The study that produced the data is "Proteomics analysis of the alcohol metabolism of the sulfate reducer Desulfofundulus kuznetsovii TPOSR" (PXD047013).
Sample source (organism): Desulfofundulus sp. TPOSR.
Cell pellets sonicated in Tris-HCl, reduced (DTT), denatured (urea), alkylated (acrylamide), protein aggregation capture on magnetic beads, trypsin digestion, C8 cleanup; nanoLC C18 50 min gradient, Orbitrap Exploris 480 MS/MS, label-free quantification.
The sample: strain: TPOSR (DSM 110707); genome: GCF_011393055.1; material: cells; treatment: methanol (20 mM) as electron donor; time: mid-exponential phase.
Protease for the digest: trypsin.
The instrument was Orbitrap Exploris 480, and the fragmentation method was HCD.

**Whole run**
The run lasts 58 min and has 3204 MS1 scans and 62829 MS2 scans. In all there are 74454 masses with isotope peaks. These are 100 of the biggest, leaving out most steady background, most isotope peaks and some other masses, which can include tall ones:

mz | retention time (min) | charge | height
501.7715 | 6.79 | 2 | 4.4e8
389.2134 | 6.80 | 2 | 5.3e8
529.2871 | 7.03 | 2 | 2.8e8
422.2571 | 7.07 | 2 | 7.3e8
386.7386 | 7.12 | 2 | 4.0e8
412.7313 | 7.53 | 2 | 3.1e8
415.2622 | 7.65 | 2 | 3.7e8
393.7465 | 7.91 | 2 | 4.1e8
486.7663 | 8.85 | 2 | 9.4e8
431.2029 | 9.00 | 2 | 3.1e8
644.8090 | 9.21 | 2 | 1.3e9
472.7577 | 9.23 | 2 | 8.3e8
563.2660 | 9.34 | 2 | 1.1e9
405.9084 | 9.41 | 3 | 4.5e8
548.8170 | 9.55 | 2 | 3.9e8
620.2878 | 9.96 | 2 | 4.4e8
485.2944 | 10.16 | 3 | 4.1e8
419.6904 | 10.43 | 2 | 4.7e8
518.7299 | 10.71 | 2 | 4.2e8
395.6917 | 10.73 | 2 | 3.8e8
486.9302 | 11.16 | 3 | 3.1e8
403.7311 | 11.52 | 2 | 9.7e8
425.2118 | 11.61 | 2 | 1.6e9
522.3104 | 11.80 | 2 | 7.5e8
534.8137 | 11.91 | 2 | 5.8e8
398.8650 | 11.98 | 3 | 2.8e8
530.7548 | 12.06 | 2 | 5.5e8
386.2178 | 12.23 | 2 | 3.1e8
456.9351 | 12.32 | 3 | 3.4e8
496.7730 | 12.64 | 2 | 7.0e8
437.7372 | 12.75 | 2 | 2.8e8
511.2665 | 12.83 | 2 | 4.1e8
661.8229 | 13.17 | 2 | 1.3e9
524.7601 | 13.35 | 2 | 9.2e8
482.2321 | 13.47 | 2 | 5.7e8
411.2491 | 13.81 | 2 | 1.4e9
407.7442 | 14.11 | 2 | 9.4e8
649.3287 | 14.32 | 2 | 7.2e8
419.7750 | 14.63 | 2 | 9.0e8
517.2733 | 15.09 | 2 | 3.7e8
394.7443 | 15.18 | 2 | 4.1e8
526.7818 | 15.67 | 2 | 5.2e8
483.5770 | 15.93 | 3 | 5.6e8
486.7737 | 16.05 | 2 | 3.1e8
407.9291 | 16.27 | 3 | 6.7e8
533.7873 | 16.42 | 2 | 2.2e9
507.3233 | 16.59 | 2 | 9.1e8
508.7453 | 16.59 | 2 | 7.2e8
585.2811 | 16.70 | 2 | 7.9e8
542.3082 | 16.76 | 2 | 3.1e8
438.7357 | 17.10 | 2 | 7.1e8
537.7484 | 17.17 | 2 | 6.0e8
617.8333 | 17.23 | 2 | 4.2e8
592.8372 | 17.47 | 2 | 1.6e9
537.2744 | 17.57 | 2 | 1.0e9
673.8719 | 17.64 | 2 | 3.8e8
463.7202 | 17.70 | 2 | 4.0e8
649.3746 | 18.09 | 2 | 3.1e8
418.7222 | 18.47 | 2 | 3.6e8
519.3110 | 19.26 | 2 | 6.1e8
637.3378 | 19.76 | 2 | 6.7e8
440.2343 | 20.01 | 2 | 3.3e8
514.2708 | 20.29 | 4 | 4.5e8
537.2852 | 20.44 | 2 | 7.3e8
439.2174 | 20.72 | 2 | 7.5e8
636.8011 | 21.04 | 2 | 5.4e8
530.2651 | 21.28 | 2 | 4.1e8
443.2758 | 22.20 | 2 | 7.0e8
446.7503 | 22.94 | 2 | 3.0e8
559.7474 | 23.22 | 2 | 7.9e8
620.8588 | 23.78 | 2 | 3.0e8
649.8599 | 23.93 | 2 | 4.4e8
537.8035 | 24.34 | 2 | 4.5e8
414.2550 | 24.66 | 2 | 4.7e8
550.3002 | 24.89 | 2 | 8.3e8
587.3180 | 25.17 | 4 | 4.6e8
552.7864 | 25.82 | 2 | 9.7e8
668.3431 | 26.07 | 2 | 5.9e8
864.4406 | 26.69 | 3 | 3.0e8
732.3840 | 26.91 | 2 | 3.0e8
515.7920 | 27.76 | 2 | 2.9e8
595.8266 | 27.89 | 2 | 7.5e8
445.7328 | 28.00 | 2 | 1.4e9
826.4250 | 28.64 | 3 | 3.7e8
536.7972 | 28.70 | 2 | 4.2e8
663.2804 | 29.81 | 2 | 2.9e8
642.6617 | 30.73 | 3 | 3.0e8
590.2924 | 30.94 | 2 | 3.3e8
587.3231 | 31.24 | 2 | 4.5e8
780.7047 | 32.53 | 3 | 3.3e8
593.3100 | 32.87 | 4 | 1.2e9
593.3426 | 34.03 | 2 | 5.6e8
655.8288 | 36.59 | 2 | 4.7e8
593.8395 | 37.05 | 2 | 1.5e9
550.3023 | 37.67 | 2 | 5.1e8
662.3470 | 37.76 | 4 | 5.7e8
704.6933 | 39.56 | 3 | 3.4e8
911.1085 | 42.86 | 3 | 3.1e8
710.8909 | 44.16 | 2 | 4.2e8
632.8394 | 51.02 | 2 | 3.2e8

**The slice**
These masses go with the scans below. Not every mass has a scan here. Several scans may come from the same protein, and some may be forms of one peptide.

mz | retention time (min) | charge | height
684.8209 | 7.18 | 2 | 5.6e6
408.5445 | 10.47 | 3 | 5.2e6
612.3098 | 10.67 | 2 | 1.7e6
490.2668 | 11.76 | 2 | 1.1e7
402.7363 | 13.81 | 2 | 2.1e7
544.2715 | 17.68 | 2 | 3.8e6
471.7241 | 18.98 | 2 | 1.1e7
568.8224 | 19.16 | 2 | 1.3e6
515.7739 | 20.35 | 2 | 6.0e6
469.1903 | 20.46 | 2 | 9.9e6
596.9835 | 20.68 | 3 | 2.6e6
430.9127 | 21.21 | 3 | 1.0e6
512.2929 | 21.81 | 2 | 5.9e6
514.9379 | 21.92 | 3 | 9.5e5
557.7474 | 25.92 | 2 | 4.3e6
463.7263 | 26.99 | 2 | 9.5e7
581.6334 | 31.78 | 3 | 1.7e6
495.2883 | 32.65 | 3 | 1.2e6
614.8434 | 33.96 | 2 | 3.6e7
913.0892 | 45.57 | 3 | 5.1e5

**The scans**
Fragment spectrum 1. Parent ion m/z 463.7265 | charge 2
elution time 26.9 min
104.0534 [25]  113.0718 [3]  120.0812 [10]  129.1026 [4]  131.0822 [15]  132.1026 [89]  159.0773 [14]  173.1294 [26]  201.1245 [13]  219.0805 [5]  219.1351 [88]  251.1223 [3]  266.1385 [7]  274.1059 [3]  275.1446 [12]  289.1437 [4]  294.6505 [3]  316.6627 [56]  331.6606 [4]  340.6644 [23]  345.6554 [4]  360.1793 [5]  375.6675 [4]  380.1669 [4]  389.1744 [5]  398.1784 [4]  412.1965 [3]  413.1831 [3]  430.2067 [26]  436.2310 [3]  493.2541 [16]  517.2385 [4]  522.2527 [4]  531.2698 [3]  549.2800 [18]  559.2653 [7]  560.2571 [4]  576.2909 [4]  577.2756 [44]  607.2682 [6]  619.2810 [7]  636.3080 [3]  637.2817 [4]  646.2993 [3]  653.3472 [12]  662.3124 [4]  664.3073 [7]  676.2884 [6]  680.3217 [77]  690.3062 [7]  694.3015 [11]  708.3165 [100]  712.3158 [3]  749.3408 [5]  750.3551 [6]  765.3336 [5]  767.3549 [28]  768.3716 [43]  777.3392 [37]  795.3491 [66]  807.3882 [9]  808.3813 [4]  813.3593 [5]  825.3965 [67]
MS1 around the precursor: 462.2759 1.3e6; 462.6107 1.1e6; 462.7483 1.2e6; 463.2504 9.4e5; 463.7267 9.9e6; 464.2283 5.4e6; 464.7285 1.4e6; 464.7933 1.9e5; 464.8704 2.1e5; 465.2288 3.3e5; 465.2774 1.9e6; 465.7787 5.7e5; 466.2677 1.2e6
Interpreted peaks: 104.0534 imm M, 120.0812 imm F, 131.0822 a2, 132.1026 y1, 159.0773 b2, 201.1245 y2-H2O, 219.0805 int MS, 219.1351 y2, 274.1059 b3, 289.1437 b5^2+, 345.6554 b6-H2O^2+, 389.1744 b7-H2O^2+, 398.1784 b7^2+, 412.1965 b4-H2O, 413.1831 b4-NH3, 430.2067 b4, 522.2527 int RFMS, 549.2800 a5, 559.2653 b5-H2O, 577.2756 b5, 653.3472 y5, 680.3217 a6, 690.3062 b6-H2O, 708.3165 b6, 767.3549 a7, 768.3716 y6, 777.3392 b7-H2O, 795.3491 b7, 807.3882 y7-H2O, 825.3965 y7
What it could be: {"TGDRFMSL": "99%"}
Protein: Iron-only hydrogenase maturation protein HydG (SAMN02745219_01259, A0A1M6ENG3, Desulfofundulus thermosubterraneus)

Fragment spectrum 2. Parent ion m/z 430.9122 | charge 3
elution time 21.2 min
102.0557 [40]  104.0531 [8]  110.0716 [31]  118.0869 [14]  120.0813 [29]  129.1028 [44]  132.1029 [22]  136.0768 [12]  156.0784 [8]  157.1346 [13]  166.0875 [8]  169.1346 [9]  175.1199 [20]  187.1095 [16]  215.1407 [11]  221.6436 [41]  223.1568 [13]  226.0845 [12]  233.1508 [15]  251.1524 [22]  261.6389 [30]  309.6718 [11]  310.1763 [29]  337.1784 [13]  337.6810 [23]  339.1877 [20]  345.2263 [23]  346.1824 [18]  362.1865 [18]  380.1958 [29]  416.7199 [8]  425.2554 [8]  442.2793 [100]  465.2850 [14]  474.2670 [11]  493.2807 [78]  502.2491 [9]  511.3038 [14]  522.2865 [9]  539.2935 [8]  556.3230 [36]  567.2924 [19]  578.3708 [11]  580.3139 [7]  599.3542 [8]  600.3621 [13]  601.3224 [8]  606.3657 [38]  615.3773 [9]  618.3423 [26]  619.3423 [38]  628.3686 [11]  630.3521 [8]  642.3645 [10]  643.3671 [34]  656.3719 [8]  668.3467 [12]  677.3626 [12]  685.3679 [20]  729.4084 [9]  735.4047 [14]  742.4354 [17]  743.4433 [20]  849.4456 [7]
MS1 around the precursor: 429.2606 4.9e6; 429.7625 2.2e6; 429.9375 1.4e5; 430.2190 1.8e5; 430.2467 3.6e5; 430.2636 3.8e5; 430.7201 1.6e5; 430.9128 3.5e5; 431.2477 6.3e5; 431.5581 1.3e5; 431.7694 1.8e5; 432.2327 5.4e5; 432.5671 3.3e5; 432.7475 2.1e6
Interpreted peaks: 102.0557 imm E, 110.0716 imm H, 175.1199 y1, 221.6436 y4^2+, 223.1568 a2, 251.1524 b2, 345.2263 y3, 362.1865 b3-H2O, 380.1958 b3, 416.7199 b7-NH3^2+, 425.2554 y4-NH3, 442.2793 y4, 465.2850 a4, 493.2807 b4, 539.2935 y5-NH3, 556.3230 y5, 578.3708 a5, 606.3657 b5, 668.3467 y6-NH3, 685.3679 y6, 735.4047 b6, 849.4456 b7
What it could be: {"HLELIENPAVR": "99%"}
Protein: Iron-only hydrogenase maturation protein HydG (SAMN02745219_01259, A0A1M6ENG3, Desulfofundulus thermosubterraneus)

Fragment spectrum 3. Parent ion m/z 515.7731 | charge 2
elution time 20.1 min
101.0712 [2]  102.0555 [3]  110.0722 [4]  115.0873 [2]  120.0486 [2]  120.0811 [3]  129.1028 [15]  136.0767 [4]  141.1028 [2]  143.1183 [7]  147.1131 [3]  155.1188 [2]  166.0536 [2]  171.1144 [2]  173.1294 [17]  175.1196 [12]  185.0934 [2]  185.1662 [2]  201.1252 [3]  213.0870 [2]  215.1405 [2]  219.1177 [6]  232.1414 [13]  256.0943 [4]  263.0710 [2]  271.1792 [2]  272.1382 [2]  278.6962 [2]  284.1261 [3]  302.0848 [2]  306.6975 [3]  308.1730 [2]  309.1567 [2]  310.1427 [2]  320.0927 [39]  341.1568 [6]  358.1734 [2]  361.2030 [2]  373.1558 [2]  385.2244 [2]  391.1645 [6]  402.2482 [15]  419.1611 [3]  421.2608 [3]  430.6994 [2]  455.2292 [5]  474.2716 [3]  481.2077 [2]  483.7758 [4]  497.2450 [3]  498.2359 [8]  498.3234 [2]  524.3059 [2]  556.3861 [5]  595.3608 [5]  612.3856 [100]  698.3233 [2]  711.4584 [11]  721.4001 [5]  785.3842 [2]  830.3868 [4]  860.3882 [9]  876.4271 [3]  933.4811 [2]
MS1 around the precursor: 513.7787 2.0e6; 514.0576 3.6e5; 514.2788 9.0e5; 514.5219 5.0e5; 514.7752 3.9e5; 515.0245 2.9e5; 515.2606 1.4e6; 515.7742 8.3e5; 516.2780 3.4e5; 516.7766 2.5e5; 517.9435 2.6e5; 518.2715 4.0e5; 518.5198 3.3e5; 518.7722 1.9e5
Interpreted peaks: 175.1196 y1, 256.0943 b3-CH4SO, 263.0710 int DM(ox), 272.1382 y2-NH3, 302.0848 b3-H2O, 306.6975 y5^2+, 320.0927 b3, 385.2244 y3-NH3, 391.1645 a4, 402.2482 y3, 419.1611 b4, 483.7758 prec-CH4SO^2+, 595.3608 y5-NH3, 612.3856 y5, 711.4584 y6
What it could be: {"GDM(ox)VPILNR": "95%"}
Protein: Acetyl-CoA synthase (SAMN02745219_00984, A0A1M6DNG1, Desulfofundulus thermosubterraneus)

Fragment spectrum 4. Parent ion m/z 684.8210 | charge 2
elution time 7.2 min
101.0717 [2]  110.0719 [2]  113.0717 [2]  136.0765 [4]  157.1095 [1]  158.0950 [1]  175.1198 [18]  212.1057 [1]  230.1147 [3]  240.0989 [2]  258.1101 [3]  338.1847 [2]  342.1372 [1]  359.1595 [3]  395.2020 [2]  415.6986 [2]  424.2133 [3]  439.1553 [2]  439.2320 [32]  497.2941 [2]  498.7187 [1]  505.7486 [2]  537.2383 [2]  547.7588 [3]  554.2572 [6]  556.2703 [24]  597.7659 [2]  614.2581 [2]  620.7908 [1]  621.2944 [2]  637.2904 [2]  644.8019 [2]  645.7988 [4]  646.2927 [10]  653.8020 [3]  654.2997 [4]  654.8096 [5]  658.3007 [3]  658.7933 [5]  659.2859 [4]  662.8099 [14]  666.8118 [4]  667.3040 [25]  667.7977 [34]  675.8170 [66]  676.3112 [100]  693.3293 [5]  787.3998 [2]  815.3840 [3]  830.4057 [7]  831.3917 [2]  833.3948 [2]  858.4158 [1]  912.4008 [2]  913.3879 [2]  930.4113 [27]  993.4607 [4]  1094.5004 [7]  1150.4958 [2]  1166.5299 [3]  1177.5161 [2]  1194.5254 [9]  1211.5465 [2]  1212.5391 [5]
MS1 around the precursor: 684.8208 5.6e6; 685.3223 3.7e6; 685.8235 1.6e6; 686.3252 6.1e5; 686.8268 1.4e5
Interpreted peaks: 101.0717 a1, 110.0719 imm H, 136.0765 imm Y, 157.1095 y1-H2O, 158.0950 y1-NH3, 175.1198 y1, 230.1147 a2, 240.0989 b2-H2O, 258.1101 b2, 338.1847 y2, 359.1595 b3, 415.6986 y6-NH3^2+, 424.2133 y6^2+, 439.2320 y3, 505.7486 y7^2+, 537.2383 y4-NH3, 547.7588 y8-NH3^2+, 554.2572 y4, 556.2703 y8^2+, 597.7659 b9^2+, 620.7908 y9^2+, 621.2944 y9^2+ 13C, 659.2859 b5, 675.8170 prec-H2O^2+, 676.3112 prec-NH3^2+, 693.3293 y5-NH3, 815.3840 b6, 912.4008 b7-H2O, 913.3879 b7-NH3, 930.4113 b7, 993.4607 y7-NH3, 1094.5004 y8-NH3, 1166.5299 a9, 1194.5254 b9
What it could be: {"QETYHRDTYR": "99%"}
Protein: Iron-only hydrogenase maturation protein HydG (SAMN02745219_01259, A0A1M6ENG3, Desulfofundulus thermosubterraneus)

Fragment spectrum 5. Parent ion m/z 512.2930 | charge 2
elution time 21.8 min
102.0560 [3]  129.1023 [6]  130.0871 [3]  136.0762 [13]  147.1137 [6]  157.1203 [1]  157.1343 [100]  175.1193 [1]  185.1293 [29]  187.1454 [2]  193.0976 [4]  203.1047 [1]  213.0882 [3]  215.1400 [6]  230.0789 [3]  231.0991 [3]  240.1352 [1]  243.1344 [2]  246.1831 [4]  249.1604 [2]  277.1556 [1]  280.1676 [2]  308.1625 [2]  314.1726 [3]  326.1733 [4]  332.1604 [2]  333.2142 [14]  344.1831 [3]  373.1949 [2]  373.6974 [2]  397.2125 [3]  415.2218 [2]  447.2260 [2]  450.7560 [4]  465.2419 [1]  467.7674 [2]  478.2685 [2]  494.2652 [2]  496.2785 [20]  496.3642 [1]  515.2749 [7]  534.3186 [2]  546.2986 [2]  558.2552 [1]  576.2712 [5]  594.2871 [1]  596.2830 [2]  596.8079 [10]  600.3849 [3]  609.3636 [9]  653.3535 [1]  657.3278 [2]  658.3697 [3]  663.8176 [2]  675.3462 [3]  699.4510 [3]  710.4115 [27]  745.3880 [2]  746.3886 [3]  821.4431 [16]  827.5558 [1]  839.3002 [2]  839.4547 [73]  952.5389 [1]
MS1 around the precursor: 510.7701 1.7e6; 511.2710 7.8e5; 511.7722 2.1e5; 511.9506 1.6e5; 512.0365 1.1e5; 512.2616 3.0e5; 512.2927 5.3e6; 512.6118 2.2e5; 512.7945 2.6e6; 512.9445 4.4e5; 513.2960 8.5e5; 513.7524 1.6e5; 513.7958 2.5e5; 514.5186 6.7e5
Interpreted peaks: 102.0560 imm E, 129.1023 y1-H2O, 130.0871 y1-NH3, 136.0762 imm Y, 147.1137 y1, 157.1343 a2, 185.1293 b2, 187.1454 int TI-CO, 203.1047 int ET-CO, 213.0882 int ET-H2O, 215.1400 int TI, 231.0991 int ET, 243.1344 int IE, 246.1831 y2, 249.1604 int IY-CO, 277.1556 int IY, 314.1726 b3, 326.1733 int IET-H2O, 333.2142 y3, 344.1831 int IET, 397.2125 b4-H2O, 415.2218 b4, 467.7674 y8-H2O^2+, 478.2685 y4-H2O, 496.2785 y4, 609.3636 y5, 710.4115 y6, 821.4431 y7-H2O, 839.4547 y7, 952.5389 y8
What it could be: {"AIETIYSVK": "99%"}
Protein: Iron-only hydrogenase maturation protein HydG (SAMN02745219_01259, A0A1M6ENG3, Desulfofundulus thermosubterraneus)

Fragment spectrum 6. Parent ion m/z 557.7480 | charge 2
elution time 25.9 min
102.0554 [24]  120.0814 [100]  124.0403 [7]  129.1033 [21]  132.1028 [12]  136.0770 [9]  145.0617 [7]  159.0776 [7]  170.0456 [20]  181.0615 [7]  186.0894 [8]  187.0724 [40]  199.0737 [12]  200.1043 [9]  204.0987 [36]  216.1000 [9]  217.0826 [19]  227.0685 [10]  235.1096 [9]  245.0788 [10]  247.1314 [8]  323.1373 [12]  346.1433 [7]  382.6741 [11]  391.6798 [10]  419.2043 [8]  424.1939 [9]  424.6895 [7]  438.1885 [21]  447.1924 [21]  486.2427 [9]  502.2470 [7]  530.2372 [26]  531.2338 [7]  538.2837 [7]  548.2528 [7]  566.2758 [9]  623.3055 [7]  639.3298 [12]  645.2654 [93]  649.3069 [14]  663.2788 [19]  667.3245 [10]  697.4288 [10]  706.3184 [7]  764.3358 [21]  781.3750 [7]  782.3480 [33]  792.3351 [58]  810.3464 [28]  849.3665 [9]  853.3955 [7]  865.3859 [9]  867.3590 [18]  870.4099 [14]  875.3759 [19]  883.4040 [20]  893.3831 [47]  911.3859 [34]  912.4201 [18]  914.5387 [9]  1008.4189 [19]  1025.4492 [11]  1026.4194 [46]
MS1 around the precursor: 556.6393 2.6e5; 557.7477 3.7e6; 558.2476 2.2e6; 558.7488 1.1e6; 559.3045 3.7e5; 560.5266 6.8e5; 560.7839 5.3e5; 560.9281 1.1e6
Interpreted peaks: 102.0554 a1, 120.0814 imm F, 186.0894 y2-H2O, 187.0724 y2-NH3, 204.0987 y2, 216.1000 int TN, 217.0826 a2, 227.0685 b2-H2O, 245.0788 b2, 323.1373 b5-H2O^2+, 419.2043 int DFR, 447.1924 b7-H2O^2+, 530.2372 b4-H2O, 531.2338 b4-NH3, 548.2528 b4, 566.2758 int FRDF, 645.2654 b5-H2O, 663.2788 b5, 706.3184 y6-NH3, 782.3480 a6, 792.3351 b6-H2O, 810.3464 b6, 853.3955 y7-NH3, 870.4099 y7, 883.4040 a7, 893.3831 b7-H2O, 911.3859 b7, 1008.4189 b8-NH3, 1025.4492 b8
What it could be: {"EDFRDFTNA": "99%"}
Protein: Acetyl-CoA synthase (SAMN02745219_00984, A0A1M6DNG1, Desulfofundulus thermosubterraneus)

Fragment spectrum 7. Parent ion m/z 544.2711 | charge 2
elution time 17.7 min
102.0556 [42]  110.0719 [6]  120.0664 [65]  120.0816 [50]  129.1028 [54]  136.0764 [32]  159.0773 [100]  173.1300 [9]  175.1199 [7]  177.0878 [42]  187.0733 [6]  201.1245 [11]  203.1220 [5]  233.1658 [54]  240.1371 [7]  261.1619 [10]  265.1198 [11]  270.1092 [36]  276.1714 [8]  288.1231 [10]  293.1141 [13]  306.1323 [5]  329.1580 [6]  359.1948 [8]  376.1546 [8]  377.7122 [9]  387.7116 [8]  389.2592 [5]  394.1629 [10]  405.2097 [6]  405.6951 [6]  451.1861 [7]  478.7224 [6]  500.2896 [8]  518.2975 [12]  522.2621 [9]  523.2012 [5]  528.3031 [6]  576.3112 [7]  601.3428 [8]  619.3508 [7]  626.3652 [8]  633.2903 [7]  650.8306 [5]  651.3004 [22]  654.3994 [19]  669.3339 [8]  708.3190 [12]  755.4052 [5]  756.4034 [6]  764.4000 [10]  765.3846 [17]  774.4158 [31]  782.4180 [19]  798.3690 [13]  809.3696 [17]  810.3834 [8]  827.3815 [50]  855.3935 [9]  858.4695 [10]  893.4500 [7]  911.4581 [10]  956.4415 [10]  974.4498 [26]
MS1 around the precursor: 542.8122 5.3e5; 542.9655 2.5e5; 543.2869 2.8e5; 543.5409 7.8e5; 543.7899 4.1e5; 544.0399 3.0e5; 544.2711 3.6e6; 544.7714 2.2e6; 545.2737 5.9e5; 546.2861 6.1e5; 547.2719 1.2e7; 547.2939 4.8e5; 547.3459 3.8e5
Interpreted peaks: 102.0556 y1-H2O, 120.0664 y1, 120.0816 imm F, 136.0764 imm Y, 159.0773 y2-H2O, 177.0878 y2, 187.0733 int EG, 233.1658 a2, 261.1619 b2, 265.1198 int TY, 276.1714 int FK, 288.1231 y3-H2O, 293.1141 int YE, 306.1323 y3, 359.1948 int KET, 376.1546 int ETY-H2O, 389.2592 b3, 394.1629 int ETY, 451.1861 y4-H2O, 478.7224 y8-H2O^2+, 500.2896 b4-H2O, 518.2975 b4, 522.2621 int KETY, 601.3428 b5-H2O, 619.3508 b5, 764.4000 b6-H2O, 765.3846 b6-NH3, 782.4180 b6, 809.3696 y7-H2O, 827.3815 y7, 893.4500 b7-H2O, 911.4581 b7, 956.4415 y8-H2O, 974.4498 y8
What it could be: {"LFKETYEGT": "99%"}
Protein: Acetyl-CoA synthase (SAMN02745219_00984, A0A1M6DNG1, Desulfofundulus thermosubterraneus)

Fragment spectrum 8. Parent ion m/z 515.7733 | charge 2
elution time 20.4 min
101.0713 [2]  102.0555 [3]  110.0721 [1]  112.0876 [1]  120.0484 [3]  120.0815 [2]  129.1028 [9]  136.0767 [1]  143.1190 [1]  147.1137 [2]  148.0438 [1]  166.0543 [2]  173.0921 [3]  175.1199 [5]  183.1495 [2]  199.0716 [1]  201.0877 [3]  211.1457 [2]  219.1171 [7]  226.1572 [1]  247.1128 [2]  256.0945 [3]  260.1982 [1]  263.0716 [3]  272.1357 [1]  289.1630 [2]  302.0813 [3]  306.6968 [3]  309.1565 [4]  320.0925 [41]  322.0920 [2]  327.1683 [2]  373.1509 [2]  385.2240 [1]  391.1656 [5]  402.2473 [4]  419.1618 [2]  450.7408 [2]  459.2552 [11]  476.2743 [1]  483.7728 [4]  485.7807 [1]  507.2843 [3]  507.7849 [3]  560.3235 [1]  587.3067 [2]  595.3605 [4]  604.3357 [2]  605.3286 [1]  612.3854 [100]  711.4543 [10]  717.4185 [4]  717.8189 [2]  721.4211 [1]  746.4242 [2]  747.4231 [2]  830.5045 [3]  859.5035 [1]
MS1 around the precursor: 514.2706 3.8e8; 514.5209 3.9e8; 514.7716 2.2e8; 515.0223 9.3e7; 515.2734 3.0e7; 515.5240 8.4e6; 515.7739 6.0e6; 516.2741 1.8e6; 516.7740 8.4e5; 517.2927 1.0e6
The same precursor as scan 3 and at about the same time. Shared peaks include that scan's b3, b4, y1, y3, y5, y5^2+ and y6.
Interpreted peaks: 112.0876 imm R-NH3, 175.1199 y1, 183.1495 int PI-CO, 211.1457 int PI, 219.1171 int M(ox)V-CO, 247.1128 int M(ox)V, 256.0945 b3-CH4SO, 263.0716 int DM(ox), 272.1357 y2-NH3, 289.1630 y2, 302.0813 b3-H2O, 306.6968 y5^2+, 320.0925 b3, 385.2240 y3-NH3, 391.1656 a4, 402.2473 y3, 419.1618 b4, 483.7728 prec-CH4SO^2+, 595.3605 y5-NH3, 612.3854 y5, 711.4543 y6
What it could be: {"GDM(ox)VPILNR": "99%"}
Protein: Acetyl-CoA synthase (SAMN02745219_00984, A0A1M6DNG1, Desulfofundulus thermosubterraneus)

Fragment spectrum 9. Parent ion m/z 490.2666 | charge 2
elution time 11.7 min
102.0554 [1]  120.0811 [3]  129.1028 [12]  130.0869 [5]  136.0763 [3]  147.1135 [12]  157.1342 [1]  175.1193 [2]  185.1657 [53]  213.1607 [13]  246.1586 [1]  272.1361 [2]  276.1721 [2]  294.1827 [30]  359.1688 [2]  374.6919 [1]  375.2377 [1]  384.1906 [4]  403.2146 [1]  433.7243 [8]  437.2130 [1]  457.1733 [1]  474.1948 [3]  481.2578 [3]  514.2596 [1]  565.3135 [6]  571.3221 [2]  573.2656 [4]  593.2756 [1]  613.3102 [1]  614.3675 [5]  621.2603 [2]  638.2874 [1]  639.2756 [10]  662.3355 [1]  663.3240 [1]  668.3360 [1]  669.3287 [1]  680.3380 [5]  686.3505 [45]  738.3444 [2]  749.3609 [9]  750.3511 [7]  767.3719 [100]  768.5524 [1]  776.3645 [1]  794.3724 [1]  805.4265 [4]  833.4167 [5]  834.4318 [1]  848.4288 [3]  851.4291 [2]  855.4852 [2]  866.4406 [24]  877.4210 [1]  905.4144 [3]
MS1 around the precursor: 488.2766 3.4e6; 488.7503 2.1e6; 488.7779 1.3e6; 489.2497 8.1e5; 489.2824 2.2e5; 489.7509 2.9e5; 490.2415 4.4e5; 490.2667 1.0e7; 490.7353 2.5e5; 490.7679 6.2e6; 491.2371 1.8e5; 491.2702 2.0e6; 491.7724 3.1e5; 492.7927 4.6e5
Interpreted peaks: 120.0811 imm F, 129.1028 y1-H2O, 130.0869 y1-NH3, 147.1135 y1, 185.1657 a2, 213.1607 b2, 272.1361 int DR, 276.1721 y2-H2O, 294.1827 y2, 359.1688 int SDR, 384.1906 y6^2+, 433.7243 y7^2+, 474.1948 int SDRD, 481.2578 prec-H2O^2+, 565.3135 y4, 571.3221 b5, 662.3355 y5-H2O, 668.3360 b6-H2O, 669.3287 b6-NH3, 680.3380 y5, 686.3505 b6, 749.3609 y6-H2O, 750.3511 y6-NH3, 767.3719 y6, 805.4265 a7, 833.4167 b7, 848.4288 y7-H2O, 866.4406 y7
What it could be: {"LVSDRDFK": "99%"}
Protein: Iron-only hydrogenase maturation protein HydG (SAMN02745219_01259, A0A1M6ENG3, Desulfofundulus thermosubterraneus)

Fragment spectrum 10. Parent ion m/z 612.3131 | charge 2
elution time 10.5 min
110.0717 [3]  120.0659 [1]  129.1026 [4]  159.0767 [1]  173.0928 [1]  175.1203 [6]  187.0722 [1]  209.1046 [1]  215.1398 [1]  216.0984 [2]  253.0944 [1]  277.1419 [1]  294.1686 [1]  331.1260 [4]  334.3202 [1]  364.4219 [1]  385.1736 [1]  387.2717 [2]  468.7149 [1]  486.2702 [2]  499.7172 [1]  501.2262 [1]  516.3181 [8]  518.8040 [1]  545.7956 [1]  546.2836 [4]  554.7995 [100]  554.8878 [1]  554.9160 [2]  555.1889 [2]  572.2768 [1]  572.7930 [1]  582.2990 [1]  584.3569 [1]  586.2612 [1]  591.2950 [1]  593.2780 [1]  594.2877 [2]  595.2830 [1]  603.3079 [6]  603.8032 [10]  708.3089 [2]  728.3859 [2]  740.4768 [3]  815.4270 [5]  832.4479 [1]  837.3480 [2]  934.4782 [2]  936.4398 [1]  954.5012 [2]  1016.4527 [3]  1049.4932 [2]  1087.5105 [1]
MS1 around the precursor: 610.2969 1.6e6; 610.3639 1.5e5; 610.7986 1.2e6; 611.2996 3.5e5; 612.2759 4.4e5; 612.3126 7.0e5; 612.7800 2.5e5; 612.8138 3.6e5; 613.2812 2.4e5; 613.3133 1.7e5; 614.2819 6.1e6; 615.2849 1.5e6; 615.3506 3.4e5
Interpreted peaks: 110.0717 imm H, 175.1203 y1, 253.0944 b2, 294.1686 int HR, 387.2717 y3, 468.7149 b8^2+, 486.2702 y8^2+, 516.3181 y4, 545.7956 y9-H2O^2+, 546.2836 y9-NH3^2+, 554.7995 y9^2+, 593.2780 b5, 603.3079 prec-H2O^2+, 603.8032 prec-NH3^2+, 708.3089 b6, 728.3859 y6, 815.4270 y7, 837.3480 b7, 954.5012 y8-NH3, 1049.4932 b9
What it could be: {"DHRSPDEVLR": "99%"}
Protein: Iron-only hydrogenase maturation protein HydG (SAMN02745219_01259, A0A1M6ENG3, Desulfofundulus thermosubterraneus)

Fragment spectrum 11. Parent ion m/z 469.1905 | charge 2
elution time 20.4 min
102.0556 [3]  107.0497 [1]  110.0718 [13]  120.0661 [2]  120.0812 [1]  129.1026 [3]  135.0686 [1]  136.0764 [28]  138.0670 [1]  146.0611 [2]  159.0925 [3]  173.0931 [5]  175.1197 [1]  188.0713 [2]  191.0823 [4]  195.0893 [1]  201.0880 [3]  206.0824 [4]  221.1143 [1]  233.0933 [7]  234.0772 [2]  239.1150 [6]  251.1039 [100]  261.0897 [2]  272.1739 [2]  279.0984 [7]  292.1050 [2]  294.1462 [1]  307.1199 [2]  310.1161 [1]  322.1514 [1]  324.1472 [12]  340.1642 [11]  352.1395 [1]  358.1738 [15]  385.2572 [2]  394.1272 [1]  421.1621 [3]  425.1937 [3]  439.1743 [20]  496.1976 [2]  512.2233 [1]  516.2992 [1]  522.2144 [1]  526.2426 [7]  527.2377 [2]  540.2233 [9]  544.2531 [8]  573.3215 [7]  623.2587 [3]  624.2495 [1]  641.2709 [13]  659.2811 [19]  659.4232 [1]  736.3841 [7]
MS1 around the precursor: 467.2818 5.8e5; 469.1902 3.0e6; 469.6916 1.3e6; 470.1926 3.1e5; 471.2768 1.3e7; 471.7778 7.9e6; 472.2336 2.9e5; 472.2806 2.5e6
Interpreted peaks: 102.0556 y1-H2O, 110.0718 imm H, 120.0661 y1, 136.0764 imm Y, 159.0925 imm W, 221.1143 y2, 239.1150 int HT, 251.1039 a2, 261.0897 b2-H2O, 279.0984 b2, 324.1472 int WH, 340.1642 y3-H2O, 358.1738 y3, 394.1272 b3, 425.1937 int WHT, 439.1743 int DWH, 526.2426 y4-H2O, 540.2233 int DWHT, 544.2531 y4, 641.2709 y5-H2O, 659.2811 y5
What it could be: {"DYDWHTT": "95%"}
Protein: Iron-only hydrogenase maturation protein HydG (SAMN02745219_01259, A0A1M6ENG3, Desulfofundulus thermosubterraneus)

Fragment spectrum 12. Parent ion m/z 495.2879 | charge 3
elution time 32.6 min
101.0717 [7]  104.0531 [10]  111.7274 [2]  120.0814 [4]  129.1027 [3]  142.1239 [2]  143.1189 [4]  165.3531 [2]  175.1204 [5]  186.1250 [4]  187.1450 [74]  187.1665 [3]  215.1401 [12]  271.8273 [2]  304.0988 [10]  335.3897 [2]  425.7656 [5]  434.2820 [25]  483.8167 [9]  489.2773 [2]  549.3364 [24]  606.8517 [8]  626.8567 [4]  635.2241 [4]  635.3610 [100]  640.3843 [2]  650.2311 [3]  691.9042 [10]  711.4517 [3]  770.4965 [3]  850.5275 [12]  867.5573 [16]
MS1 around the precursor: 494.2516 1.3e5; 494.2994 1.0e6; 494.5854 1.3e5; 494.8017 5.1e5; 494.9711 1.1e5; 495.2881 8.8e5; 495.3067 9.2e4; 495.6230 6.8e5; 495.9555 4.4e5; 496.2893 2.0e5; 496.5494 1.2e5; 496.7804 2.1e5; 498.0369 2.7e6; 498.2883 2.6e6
Interpreted peaks: 104.0531 imm M, 175.1204 y1, 187.1450 a2, 215.1401 b2, 304.0988 int GDM, 425.7656 y7-NH3^2+, 434.2820 y7^2+, 483.8167 y8^2+, 549.3364 y9^2+, 606.8517 y10^2+, 635.3610 y11^2+, 691.9042 y12^2+, 770.4965 y6, 850.5275 y7-NH3, 867.5573 y7
What it could be: {"TLGDMVPILNRVR": "99%"}
Protein: Acetyl-CoA synthase (SAMN02745219_00984, A0A1M6DNG1, Desulfofundulus thermosubterraneus)

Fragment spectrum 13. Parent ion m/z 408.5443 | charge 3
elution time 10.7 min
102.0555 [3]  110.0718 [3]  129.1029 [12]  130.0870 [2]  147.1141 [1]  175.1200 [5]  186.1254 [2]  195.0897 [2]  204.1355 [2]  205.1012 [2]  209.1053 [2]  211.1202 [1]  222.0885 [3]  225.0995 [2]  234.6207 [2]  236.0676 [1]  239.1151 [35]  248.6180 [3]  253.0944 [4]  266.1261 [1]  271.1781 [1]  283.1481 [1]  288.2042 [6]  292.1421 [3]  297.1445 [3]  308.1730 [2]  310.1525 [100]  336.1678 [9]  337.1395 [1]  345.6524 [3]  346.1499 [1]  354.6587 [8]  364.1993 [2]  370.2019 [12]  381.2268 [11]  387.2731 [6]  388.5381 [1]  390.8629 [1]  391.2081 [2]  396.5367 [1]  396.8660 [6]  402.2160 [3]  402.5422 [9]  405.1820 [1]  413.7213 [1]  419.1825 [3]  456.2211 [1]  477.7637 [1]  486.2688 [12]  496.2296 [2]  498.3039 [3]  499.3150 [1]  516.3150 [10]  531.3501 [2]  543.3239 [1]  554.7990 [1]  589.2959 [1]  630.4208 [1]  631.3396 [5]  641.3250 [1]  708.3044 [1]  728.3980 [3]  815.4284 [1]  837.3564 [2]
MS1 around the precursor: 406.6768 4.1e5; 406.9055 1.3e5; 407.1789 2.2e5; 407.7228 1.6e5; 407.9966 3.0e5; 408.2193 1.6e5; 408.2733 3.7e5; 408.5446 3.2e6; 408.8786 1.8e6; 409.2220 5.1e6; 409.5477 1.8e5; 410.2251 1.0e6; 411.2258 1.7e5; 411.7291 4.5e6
The same neutral mass as scan 10, at another charge and at about the same time. Recurring here: scan 10's b7, y1, y3, y4, y6, y7, y8^2+ and y9^2+.
Interpreted peaks: 102.0555 imm E, 110.0718 imm H, 175.1200 y1, 205.1012 b3^2+, 225.0995 a2, 248.6180 b4^2+, 253.0944 b2, 271.1781 y2-NH3, 288.2042 y2, 297.1445 b5^2+, 345.6524 b6-H2O^2+, 354.6587 b6^2+, 370.2019 y9^3+, 387.2731 y3, 402.5422 prec-H2O^3+, 419.1825 b7^2+, 456.2211 int RSPD, 486.2688 y8^2+, 496.2296 b4, 498.3039 y4-H2O, 516.3150 y4, 554.7990 y9^2+, 631.3396 y5, 708.3044 b6, 728.3980 y6, 815.4284 y7, 837.3564 b7
What it could be: {"DHRSPDEVLR": "99%"}
Protein: Iron-only hydrogenase maturation protein HydG (SAMN02745219_01259, A0A1M6ENG3, Desulfofundulus thermosubterraneus)

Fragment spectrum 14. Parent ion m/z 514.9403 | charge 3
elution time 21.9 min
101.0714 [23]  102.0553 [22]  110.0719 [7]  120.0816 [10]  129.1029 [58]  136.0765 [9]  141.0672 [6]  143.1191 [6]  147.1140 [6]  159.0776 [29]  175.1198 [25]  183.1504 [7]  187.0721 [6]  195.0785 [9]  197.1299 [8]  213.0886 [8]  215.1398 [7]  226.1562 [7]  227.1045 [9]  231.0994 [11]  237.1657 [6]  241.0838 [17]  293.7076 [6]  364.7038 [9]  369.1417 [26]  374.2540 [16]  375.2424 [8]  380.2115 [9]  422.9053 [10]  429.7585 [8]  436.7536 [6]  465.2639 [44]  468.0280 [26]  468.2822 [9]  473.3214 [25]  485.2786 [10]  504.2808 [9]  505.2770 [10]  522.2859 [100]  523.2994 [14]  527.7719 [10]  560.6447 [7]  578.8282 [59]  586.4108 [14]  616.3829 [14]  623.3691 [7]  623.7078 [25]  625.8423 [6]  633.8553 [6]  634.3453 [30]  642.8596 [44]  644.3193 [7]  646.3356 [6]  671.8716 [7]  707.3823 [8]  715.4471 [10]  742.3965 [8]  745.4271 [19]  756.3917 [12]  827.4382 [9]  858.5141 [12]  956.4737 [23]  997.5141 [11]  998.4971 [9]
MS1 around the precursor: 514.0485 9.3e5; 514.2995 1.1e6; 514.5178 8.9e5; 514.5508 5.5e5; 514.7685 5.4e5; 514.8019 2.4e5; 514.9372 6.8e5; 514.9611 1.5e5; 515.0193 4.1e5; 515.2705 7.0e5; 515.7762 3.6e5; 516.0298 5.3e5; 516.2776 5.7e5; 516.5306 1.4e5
Interpreted peaks: 101.0714 imm Q, 102.0553 a1, 159.0776 int EG-CO, 175.1198 y1, 187.0721 int EG, 231.0994 a2, 241.0838 b2-H2O, 369.1417 b3-H2O, 380.2115 y6^2+, 436.7536 y7^2+, 465.2639 y8^2+, 522.2859 y9^2+, 578.8282 y10^2+, 633.8553 y11-H2O^2+, 634.3453 y11-NH3^2+, 642.8596 y11^2+, 646.3356 y5, 707.3823 y12^2+
What it could be: {"EEQINGLLEEGRR": "90%"}
Protein: Iron-only hydrogenase maturation protein HydG (SAMN02745219_01259, A0A1M6ENG3, Desulfofundulus thermosubterraneus)

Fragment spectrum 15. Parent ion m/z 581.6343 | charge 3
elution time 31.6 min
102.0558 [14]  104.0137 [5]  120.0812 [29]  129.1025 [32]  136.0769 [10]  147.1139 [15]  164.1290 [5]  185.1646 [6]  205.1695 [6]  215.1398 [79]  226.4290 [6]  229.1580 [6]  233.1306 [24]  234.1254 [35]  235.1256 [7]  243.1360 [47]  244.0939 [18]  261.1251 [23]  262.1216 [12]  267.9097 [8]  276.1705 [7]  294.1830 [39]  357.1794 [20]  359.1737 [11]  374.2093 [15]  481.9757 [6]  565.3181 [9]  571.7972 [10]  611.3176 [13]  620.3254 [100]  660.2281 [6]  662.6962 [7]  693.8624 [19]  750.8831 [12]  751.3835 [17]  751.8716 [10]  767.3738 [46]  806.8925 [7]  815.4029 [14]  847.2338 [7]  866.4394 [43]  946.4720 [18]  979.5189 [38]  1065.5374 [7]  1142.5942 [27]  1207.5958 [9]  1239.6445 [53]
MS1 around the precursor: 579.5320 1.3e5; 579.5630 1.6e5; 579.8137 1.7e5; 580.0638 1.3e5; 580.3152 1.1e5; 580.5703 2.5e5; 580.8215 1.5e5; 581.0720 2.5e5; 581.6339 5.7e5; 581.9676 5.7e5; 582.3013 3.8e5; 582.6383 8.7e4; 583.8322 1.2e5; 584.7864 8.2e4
Against scan 9, this peptide measures about 763.36 Da heavier. Shared peaks include that scan's y1, y2, y4, y6 and y7. Shifted by that mass, divided by the ion's charge: scan 9's y7^2+ to 815.4029 (y13^2+ here).
Interpreted peaks: 102.0558 imm E, 120.0812 imm F, 129.1025 y1-H2O, 136.0769 imm Y, 147.1139 y1, 215.1398 a2, 233.1306 int PY-CO, 234.1254 int NF-CO, 243.1360 b2, 244.0939 int EN, 261.1251 int PY, 262.1216 int NF, 276.1705 y2-H2O, 294.1830 y2, 357.1794 b3, 359.1737 int NFP, 374.2093 int PYL, 565.3181 y4, 571.7972 y9^2+, 611.3176 y10-H2O^2+, 620.3254 y10^2+, 693.8624 y11^2+, 750.8831 y12^2+, 751.3835 y12^2+ 13C, 767.3738 y6, 806.8925 y13-NH3^2+, 815.4029 y13^2+, 866.4394 y7, 979.5189 y8, 1142.5942 y9, 1239.6445 y10
What it could be: {"LENFPYLVSDRDFK": "99%"}
Protein: Iron-only hydrogenase maturation protein HydG (SAMN02745219_01259, A0A1M6ENG3, Desulfofundulus thermosubterraneus)

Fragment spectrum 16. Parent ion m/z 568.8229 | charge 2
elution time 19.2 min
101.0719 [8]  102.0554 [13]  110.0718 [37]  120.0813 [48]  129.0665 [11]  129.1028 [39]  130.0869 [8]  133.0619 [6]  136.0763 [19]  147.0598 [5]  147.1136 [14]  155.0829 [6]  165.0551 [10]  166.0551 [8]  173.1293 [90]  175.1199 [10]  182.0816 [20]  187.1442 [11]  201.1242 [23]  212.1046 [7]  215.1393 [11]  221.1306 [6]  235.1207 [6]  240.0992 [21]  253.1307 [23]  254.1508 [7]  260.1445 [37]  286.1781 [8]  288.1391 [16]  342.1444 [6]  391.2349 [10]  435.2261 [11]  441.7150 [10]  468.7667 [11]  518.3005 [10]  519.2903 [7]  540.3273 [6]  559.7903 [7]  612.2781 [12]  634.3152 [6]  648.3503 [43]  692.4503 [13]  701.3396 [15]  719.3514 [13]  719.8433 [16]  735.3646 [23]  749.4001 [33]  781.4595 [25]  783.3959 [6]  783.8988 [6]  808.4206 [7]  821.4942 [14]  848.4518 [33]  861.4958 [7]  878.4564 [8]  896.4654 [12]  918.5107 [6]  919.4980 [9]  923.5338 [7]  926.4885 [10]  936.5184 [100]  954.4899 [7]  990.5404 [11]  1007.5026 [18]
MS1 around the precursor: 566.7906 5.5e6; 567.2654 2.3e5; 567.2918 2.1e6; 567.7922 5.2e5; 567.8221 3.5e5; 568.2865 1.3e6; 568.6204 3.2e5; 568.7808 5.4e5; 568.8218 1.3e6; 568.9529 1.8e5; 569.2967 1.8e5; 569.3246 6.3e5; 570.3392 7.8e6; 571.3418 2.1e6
Interpreted peaks: 102.0554 imm E, 129.1028 y1-H2O, 130.0869 y1-NH3, 136.0763 imm Y, 147.1136 y1, 173.1293 a2, 201.1242 b2, 468.7667 y7^2+, 518.3005 y8^2+, 692.4503 y5, 821.4942 y6, 918.5107 y7-H2O, 919.4980 y7-NH3, 936.5184 y7, 990.5404 b8
What it could be: {"TVDEYRLLK": "99%"}
Protein: Iron-only hydrogenase maturation protein HydG (SAMN02745219_01259, A0A1M6ENG3, Desulfofundulus thermosubterraneus)

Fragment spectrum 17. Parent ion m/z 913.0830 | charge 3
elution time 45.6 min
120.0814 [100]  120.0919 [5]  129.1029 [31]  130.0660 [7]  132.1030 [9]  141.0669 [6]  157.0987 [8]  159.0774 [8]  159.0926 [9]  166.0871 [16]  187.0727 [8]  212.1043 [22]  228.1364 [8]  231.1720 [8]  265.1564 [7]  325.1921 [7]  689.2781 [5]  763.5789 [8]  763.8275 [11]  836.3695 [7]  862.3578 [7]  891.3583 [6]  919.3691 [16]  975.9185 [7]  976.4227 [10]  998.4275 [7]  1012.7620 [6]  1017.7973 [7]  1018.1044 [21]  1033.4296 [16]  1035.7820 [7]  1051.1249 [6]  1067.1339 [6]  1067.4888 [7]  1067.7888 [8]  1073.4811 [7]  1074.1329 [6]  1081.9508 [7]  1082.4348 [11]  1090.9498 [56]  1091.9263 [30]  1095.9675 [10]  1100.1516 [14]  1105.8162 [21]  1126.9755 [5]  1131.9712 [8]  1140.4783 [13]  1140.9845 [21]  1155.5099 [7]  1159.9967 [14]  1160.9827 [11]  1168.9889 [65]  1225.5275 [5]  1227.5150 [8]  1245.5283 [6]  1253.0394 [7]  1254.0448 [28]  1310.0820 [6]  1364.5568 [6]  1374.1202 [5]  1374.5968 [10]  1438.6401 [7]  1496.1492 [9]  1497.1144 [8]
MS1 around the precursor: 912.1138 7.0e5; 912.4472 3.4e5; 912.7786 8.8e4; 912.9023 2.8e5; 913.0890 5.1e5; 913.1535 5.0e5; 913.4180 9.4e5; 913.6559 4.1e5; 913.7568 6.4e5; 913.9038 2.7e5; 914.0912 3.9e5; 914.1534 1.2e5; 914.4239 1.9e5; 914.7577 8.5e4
Interpreted peaks: 132.1030 y1, 159.0926 imm W, 228.1364 int GGI, 231.1720 y2, 862.3578 b14^2+, 919.3691 b7, 975.9185 b17^2+, 976.4227 b17^2+ 13C, 1033.4296 b18^2+, 1081.9508 b19-H2O^2+, 1082.4348 b19-NH3^2+, 1090.9498 b19^2+, 1131.9712 b20-NH3^2+, 1140.4783 b20^2+, 1140.9845 b20^2+ 13C, 1159.9967 b21-H2O^2+, 1168.9889 b21^2+, 1225.5275 b22^2+, 1245.5283 b23-NH3^2+, 1254.0448 b23^2+
What it could be: {"DYDWHTTAMDRAMEGGIDDVGLGVL": "75%", "DYDWHTTAMDRAMEGGIDDVGIGVL": "10%"}
Leucine and isoleucine cannot be told apart here.
Protein: Iron-only hydrogenase maturation protein HydG (SAMN02745219_01259, A0A1M6ENG3, Desulfofundulus thermosubterraneus)

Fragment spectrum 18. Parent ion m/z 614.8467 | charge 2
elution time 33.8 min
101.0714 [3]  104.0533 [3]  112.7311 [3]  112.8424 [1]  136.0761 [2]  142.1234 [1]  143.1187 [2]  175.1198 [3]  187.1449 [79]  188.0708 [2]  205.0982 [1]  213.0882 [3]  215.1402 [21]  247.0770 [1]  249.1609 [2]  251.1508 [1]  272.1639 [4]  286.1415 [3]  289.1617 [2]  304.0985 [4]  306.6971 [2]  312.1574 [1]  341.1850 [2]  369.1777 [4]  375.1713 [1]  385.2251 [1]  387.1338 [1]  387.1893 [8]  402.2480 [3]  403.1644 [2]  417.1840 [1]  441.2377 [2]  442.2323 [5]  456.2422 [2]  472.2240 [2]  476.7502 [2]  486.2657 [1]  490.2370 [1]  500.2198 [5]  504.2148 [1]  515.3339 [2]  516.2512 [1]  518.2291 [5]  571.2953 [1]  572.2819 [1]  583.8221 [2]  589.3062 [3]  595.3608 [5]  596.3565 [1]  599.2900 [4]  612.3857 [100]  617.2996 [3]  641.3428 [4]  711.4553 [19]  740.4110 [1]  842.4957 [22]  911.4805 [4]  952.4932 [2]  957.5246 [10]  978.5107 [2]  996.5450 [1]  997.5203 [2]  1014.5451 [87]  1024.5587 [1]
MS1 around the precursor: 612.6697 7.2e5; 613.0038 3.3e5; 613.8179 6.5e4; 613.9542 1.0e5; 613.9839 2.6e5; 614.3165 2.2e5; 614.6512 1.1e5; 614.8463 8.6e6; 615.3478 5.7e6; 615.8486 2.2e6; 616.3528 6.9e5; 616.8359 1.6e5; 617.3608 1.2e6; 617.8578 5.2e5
Against scan 12, the neutral mass is about 255.16 Da lighter. Shared peaks include scan 12's b2 and y1. Moved by the same mass, divided by the ion's charge: scan 12's y6 to 515.3339 (y4 here), y7 to 612.3857 (y5 here), y7^2+ to 306.6971 (y5^2+ here).
Interpreted peaks: 104.0533 imm M, 175.1198 y1, 187.1449 a2, 215.1402 b2, 247.0770 int DM, 272.1639 b3, 286.1415 int LGD, 289.1617 y2, 304.0985 int GDM, 306.6971 y5^2+, 369.1777 b4-H2O, 385.2251 y3-NH3, 387.1893 b4, 402.2480 y3, 403.1644 int GDMV, 417.1840 int LGDM, 490.2370 a5, 500.2198 b5-H2O, 515.3339 y4, 518.2291 b5, 589.3062 a6, 595.3608 y5-NH3, 599.2900 b6-H2O, 612.3857 y5, 617.2996 b6, 711.4553 y6, 842.4957 y7, 957.5246 y8, 997.5203 y9-NH3, 1014.5451 y9
What it could be: {"TLGDMVPILNR": "90%"}
Protein: Acetyl-CoA synthase (SAMN02745219_00984, A0A1M6DNG1, Desulfofundulus thermosubterraneus)

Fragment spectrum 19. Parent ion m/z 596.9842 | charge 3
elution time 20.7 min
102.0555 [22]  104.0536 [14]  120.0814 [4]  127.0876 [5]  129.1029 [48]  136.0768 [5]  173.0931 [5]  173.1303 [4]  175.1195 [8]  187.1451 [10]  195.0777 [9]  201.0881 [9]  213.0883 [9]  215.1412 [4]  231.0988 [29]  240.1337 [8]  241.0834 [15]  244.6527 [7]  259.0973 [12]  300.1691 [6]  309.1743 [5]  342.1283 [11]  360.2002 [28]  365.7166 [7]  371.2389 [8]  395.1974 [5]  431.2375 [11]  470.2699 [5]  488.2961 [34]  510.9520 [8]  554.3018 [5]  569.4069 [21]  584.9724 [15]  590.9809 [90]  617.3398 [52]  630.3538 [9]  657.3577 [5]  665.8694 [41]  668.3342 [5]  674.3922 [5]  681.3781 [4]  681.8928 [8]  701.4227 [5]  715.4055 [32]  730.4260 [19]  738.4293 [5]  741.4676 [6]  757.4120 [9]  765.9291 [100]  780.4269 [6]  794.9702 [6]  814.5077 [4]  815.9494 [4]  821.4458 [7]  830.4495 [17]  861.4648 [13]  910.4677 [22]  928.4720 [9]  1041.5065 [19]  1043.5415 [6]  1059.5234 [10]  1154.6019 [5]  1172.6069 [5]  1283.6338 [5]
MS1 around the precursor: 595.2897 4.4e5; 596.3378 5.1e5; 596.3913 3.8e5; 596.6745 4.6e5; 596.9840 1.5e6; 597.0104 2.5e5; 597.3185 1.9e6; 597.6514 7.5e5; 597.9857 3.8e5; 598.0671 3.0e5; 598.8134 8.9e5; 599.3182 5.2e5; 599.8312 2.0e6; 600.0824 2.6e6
Interpreted peaks: 102.0555 a1, 104.0536 imm M, 175.1195 y1, 231.0988 a2, 241.0834 b2-H2O, 244.6527 y4^2+, 259.0973 b2, 300.1691 y5-H2O^2+, 309.1743 y5^2+, 342.1283 b3-H2O, 360.2002 y3, 365.7166 y6^2+, 431.2375 y7^2+, 488.2961 y4, 510.9520 y13^3+, 590.9809 prec-H2O^3+, 617.3398 y5, 630.3538 y10^2+, 657.3577 y11-NH3^2+, 665.8694 y11^2+, 668.3342 b6-H2O, 715.4055 y12^2+, 730.4260 y6, 757.4120 y13-NH3^2+, 765.9291 y13^2+, 821.4458 y14-H2O^2+, 830.4495 y14^2+, 861.4648 y7, 910.4677 b8-H2O, 928.4720 b8, 1041.5065 b9-H2O, 1059.5234 b9, 1154.6019 b10-H2O, 1172.6069 b10, 1283.6338 b11-H2O
What it could be: {"EETVARLEMIEKGQR": "99%"}
Protein: Iron-only hydrogenase maturation protein HydG (SAMN02745219_01259, A0A1M6ENG3, Desulfofundulus thermosubterraneus)

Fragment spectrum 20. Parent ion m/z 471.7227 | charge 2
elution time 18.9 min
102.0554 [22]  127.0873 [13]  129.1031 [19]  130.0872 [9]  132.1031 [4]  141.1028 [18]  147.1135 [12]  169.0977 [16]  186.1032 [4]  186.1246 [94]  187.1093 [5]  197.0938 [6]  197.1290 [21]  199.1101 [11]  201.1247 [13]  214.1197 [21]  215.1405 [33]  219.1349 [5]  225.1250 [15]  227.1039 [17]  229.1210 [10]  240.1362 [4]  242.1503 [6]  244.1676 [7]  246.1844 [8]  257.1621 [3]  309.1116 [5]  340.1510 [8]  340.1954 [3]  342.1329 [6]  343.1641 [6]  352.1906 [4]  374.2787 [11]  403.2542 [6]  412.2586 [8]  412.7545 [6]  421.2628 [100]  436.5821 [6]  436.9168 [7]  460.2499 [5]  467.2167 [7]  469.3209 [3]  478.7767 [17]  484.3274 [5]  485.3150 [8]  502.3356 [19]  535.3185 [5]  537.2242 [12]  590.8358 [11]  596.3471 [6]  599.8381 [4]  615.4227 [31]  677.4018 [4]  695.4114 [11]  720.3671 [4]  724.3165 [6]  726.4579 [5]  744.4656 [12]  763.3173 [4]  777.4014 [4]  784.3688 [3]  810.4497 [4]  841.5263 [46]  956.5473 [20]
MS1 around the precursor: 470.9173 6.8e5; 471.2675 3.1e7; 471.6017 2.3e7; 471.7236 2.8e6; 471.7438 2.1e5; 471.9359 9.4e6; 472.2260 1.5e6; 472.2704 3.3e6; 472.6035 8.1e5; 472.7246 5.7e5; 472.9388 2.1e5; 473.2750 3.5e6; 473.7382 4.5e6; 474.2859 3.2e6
Interpreted peaks: 132.1031 y1, 201.1247 y2-H2O, 219.1349 y2, 720.3671 y6-CH4SO, 724.3165 b6, 784.3688 y6
What it could be: {"TGDRFM(ox)SL": "40%"}
Protein: Iron-only hydrogenase maturation protein HydG (SAMN02745219_01259, A0A1M6ENG3, Desulfofundulus thermosubterraneus), if the peptide is right

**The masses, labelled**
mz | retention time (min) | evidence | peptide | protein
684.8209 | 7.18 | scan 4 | QETYHRDTYR | Iron-only hydrogenase maturation protein HydG (A0A1M6ENG3)
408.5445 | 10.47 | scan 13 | DHRSPDEVLR | Iron-only hydrogenase maturation protein HydG (A0A1M6ENG3)
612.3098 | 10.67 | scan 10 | DHRSPDEVLR | Iron-only hydrogenase maturation protein HydG (A0A1M6ENG3)
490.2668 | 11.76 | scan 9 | LVSDRDFK | Iron-only hydrogenase maturation protein HydG (A0A1M6ENG3)
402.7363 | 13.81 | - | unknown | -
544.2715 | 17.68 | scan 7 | LFKETYEGT | Acetyl-CoA synthase (A0A1M6DNG1)
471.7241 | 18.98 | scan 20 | TGDRFM(ox)SL (only a guess) | Iron-only hydrogenase maturation protein HydG (A0A1M6ENG3), if the peptide is right
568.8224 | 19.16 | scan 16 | TVDEYRLLK | Iron-only hydrogenase maturation protein HydG (A0A1M6ENG3)
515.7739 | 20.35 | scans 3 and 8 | GDM(ox)VPILNR | Acetyl-CoA synthase (A0A1M6DNG1)
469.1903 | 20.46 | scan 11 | DYDWHTT | Iron-only hydrogenase maturation protein HydG (A0A1M6ENG3)
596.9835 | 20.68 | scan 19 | EETVARLEMIEKGQR | Iron-only hydrogenase maturation protein HydG (A0A1M6ENG3)
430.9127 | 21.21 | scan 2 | HLELIENPAVR | Iron-only hydrogenase maturation protein HydG (A0A1M6ENG3)
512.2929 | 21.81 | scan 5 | AIETIYSVK | Iron-only hydrogenase maturation protein HydG (A0A1M6ENG3)
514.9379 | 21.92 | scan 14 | EEQINGLLEEGRR | Iron-only hydrogenase maturation protein HydG (A0A1M6ENG3)
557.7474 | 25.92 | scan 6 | EDFRDFTNA | Acetyl-CoA synthase (A0A1M6DNG1)
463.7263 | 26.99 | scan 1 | TGDRFMSL | Iron-only hydrogenase maturation protein HydG (A0A1M6ENG3)
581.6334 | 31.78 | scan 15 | LENFPYLVSDRDFK | Iron-only hydrogenase maturation protein HydG (A0A1M6ENG3)
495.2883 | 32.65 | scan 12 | TLGDMVPILNRVR | Acetyl-CoA synthase (A0A1M6DNG1)
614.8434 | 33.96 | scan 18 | TLGDMVPILNR | Acetyl-CoA synthase (A0A1M6DNG1)
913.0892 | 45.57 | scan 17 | DYDWHTTAMDRAMEGGIDDVGLGVL (I or L uncertain) | Iron-only hydrogenase maturation protein HydG (A0A1M6ENG3)

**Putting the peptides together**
- Scans 1, 2, 4, 5, 9, 10, 11, 13, 14, 15, 16, 17 and 19: 12 peptides of Iron-only hydrogenase maturation protein HydG (SAMN02745219_01259, A0A1M6ENG3, Desulfofundulus thermosubterraneus). These scans cover residues 11-23, 150-158, 175-183, 194-203, 213-237, 281-294, 363-372, 393-400 and 441-466 of its 470 residues. Scan 20 may belong here too.
- Scans 3, 6, 7, 8, 12 and 18: 5 peptides of Acetyl-CoA synthase (SAMN02745219_00984, A0A1M6DNG1, Desulfofundulus thermosubterraneus). These scans cover residues 24-32, 78-90 and 95-103 of its 145 residues.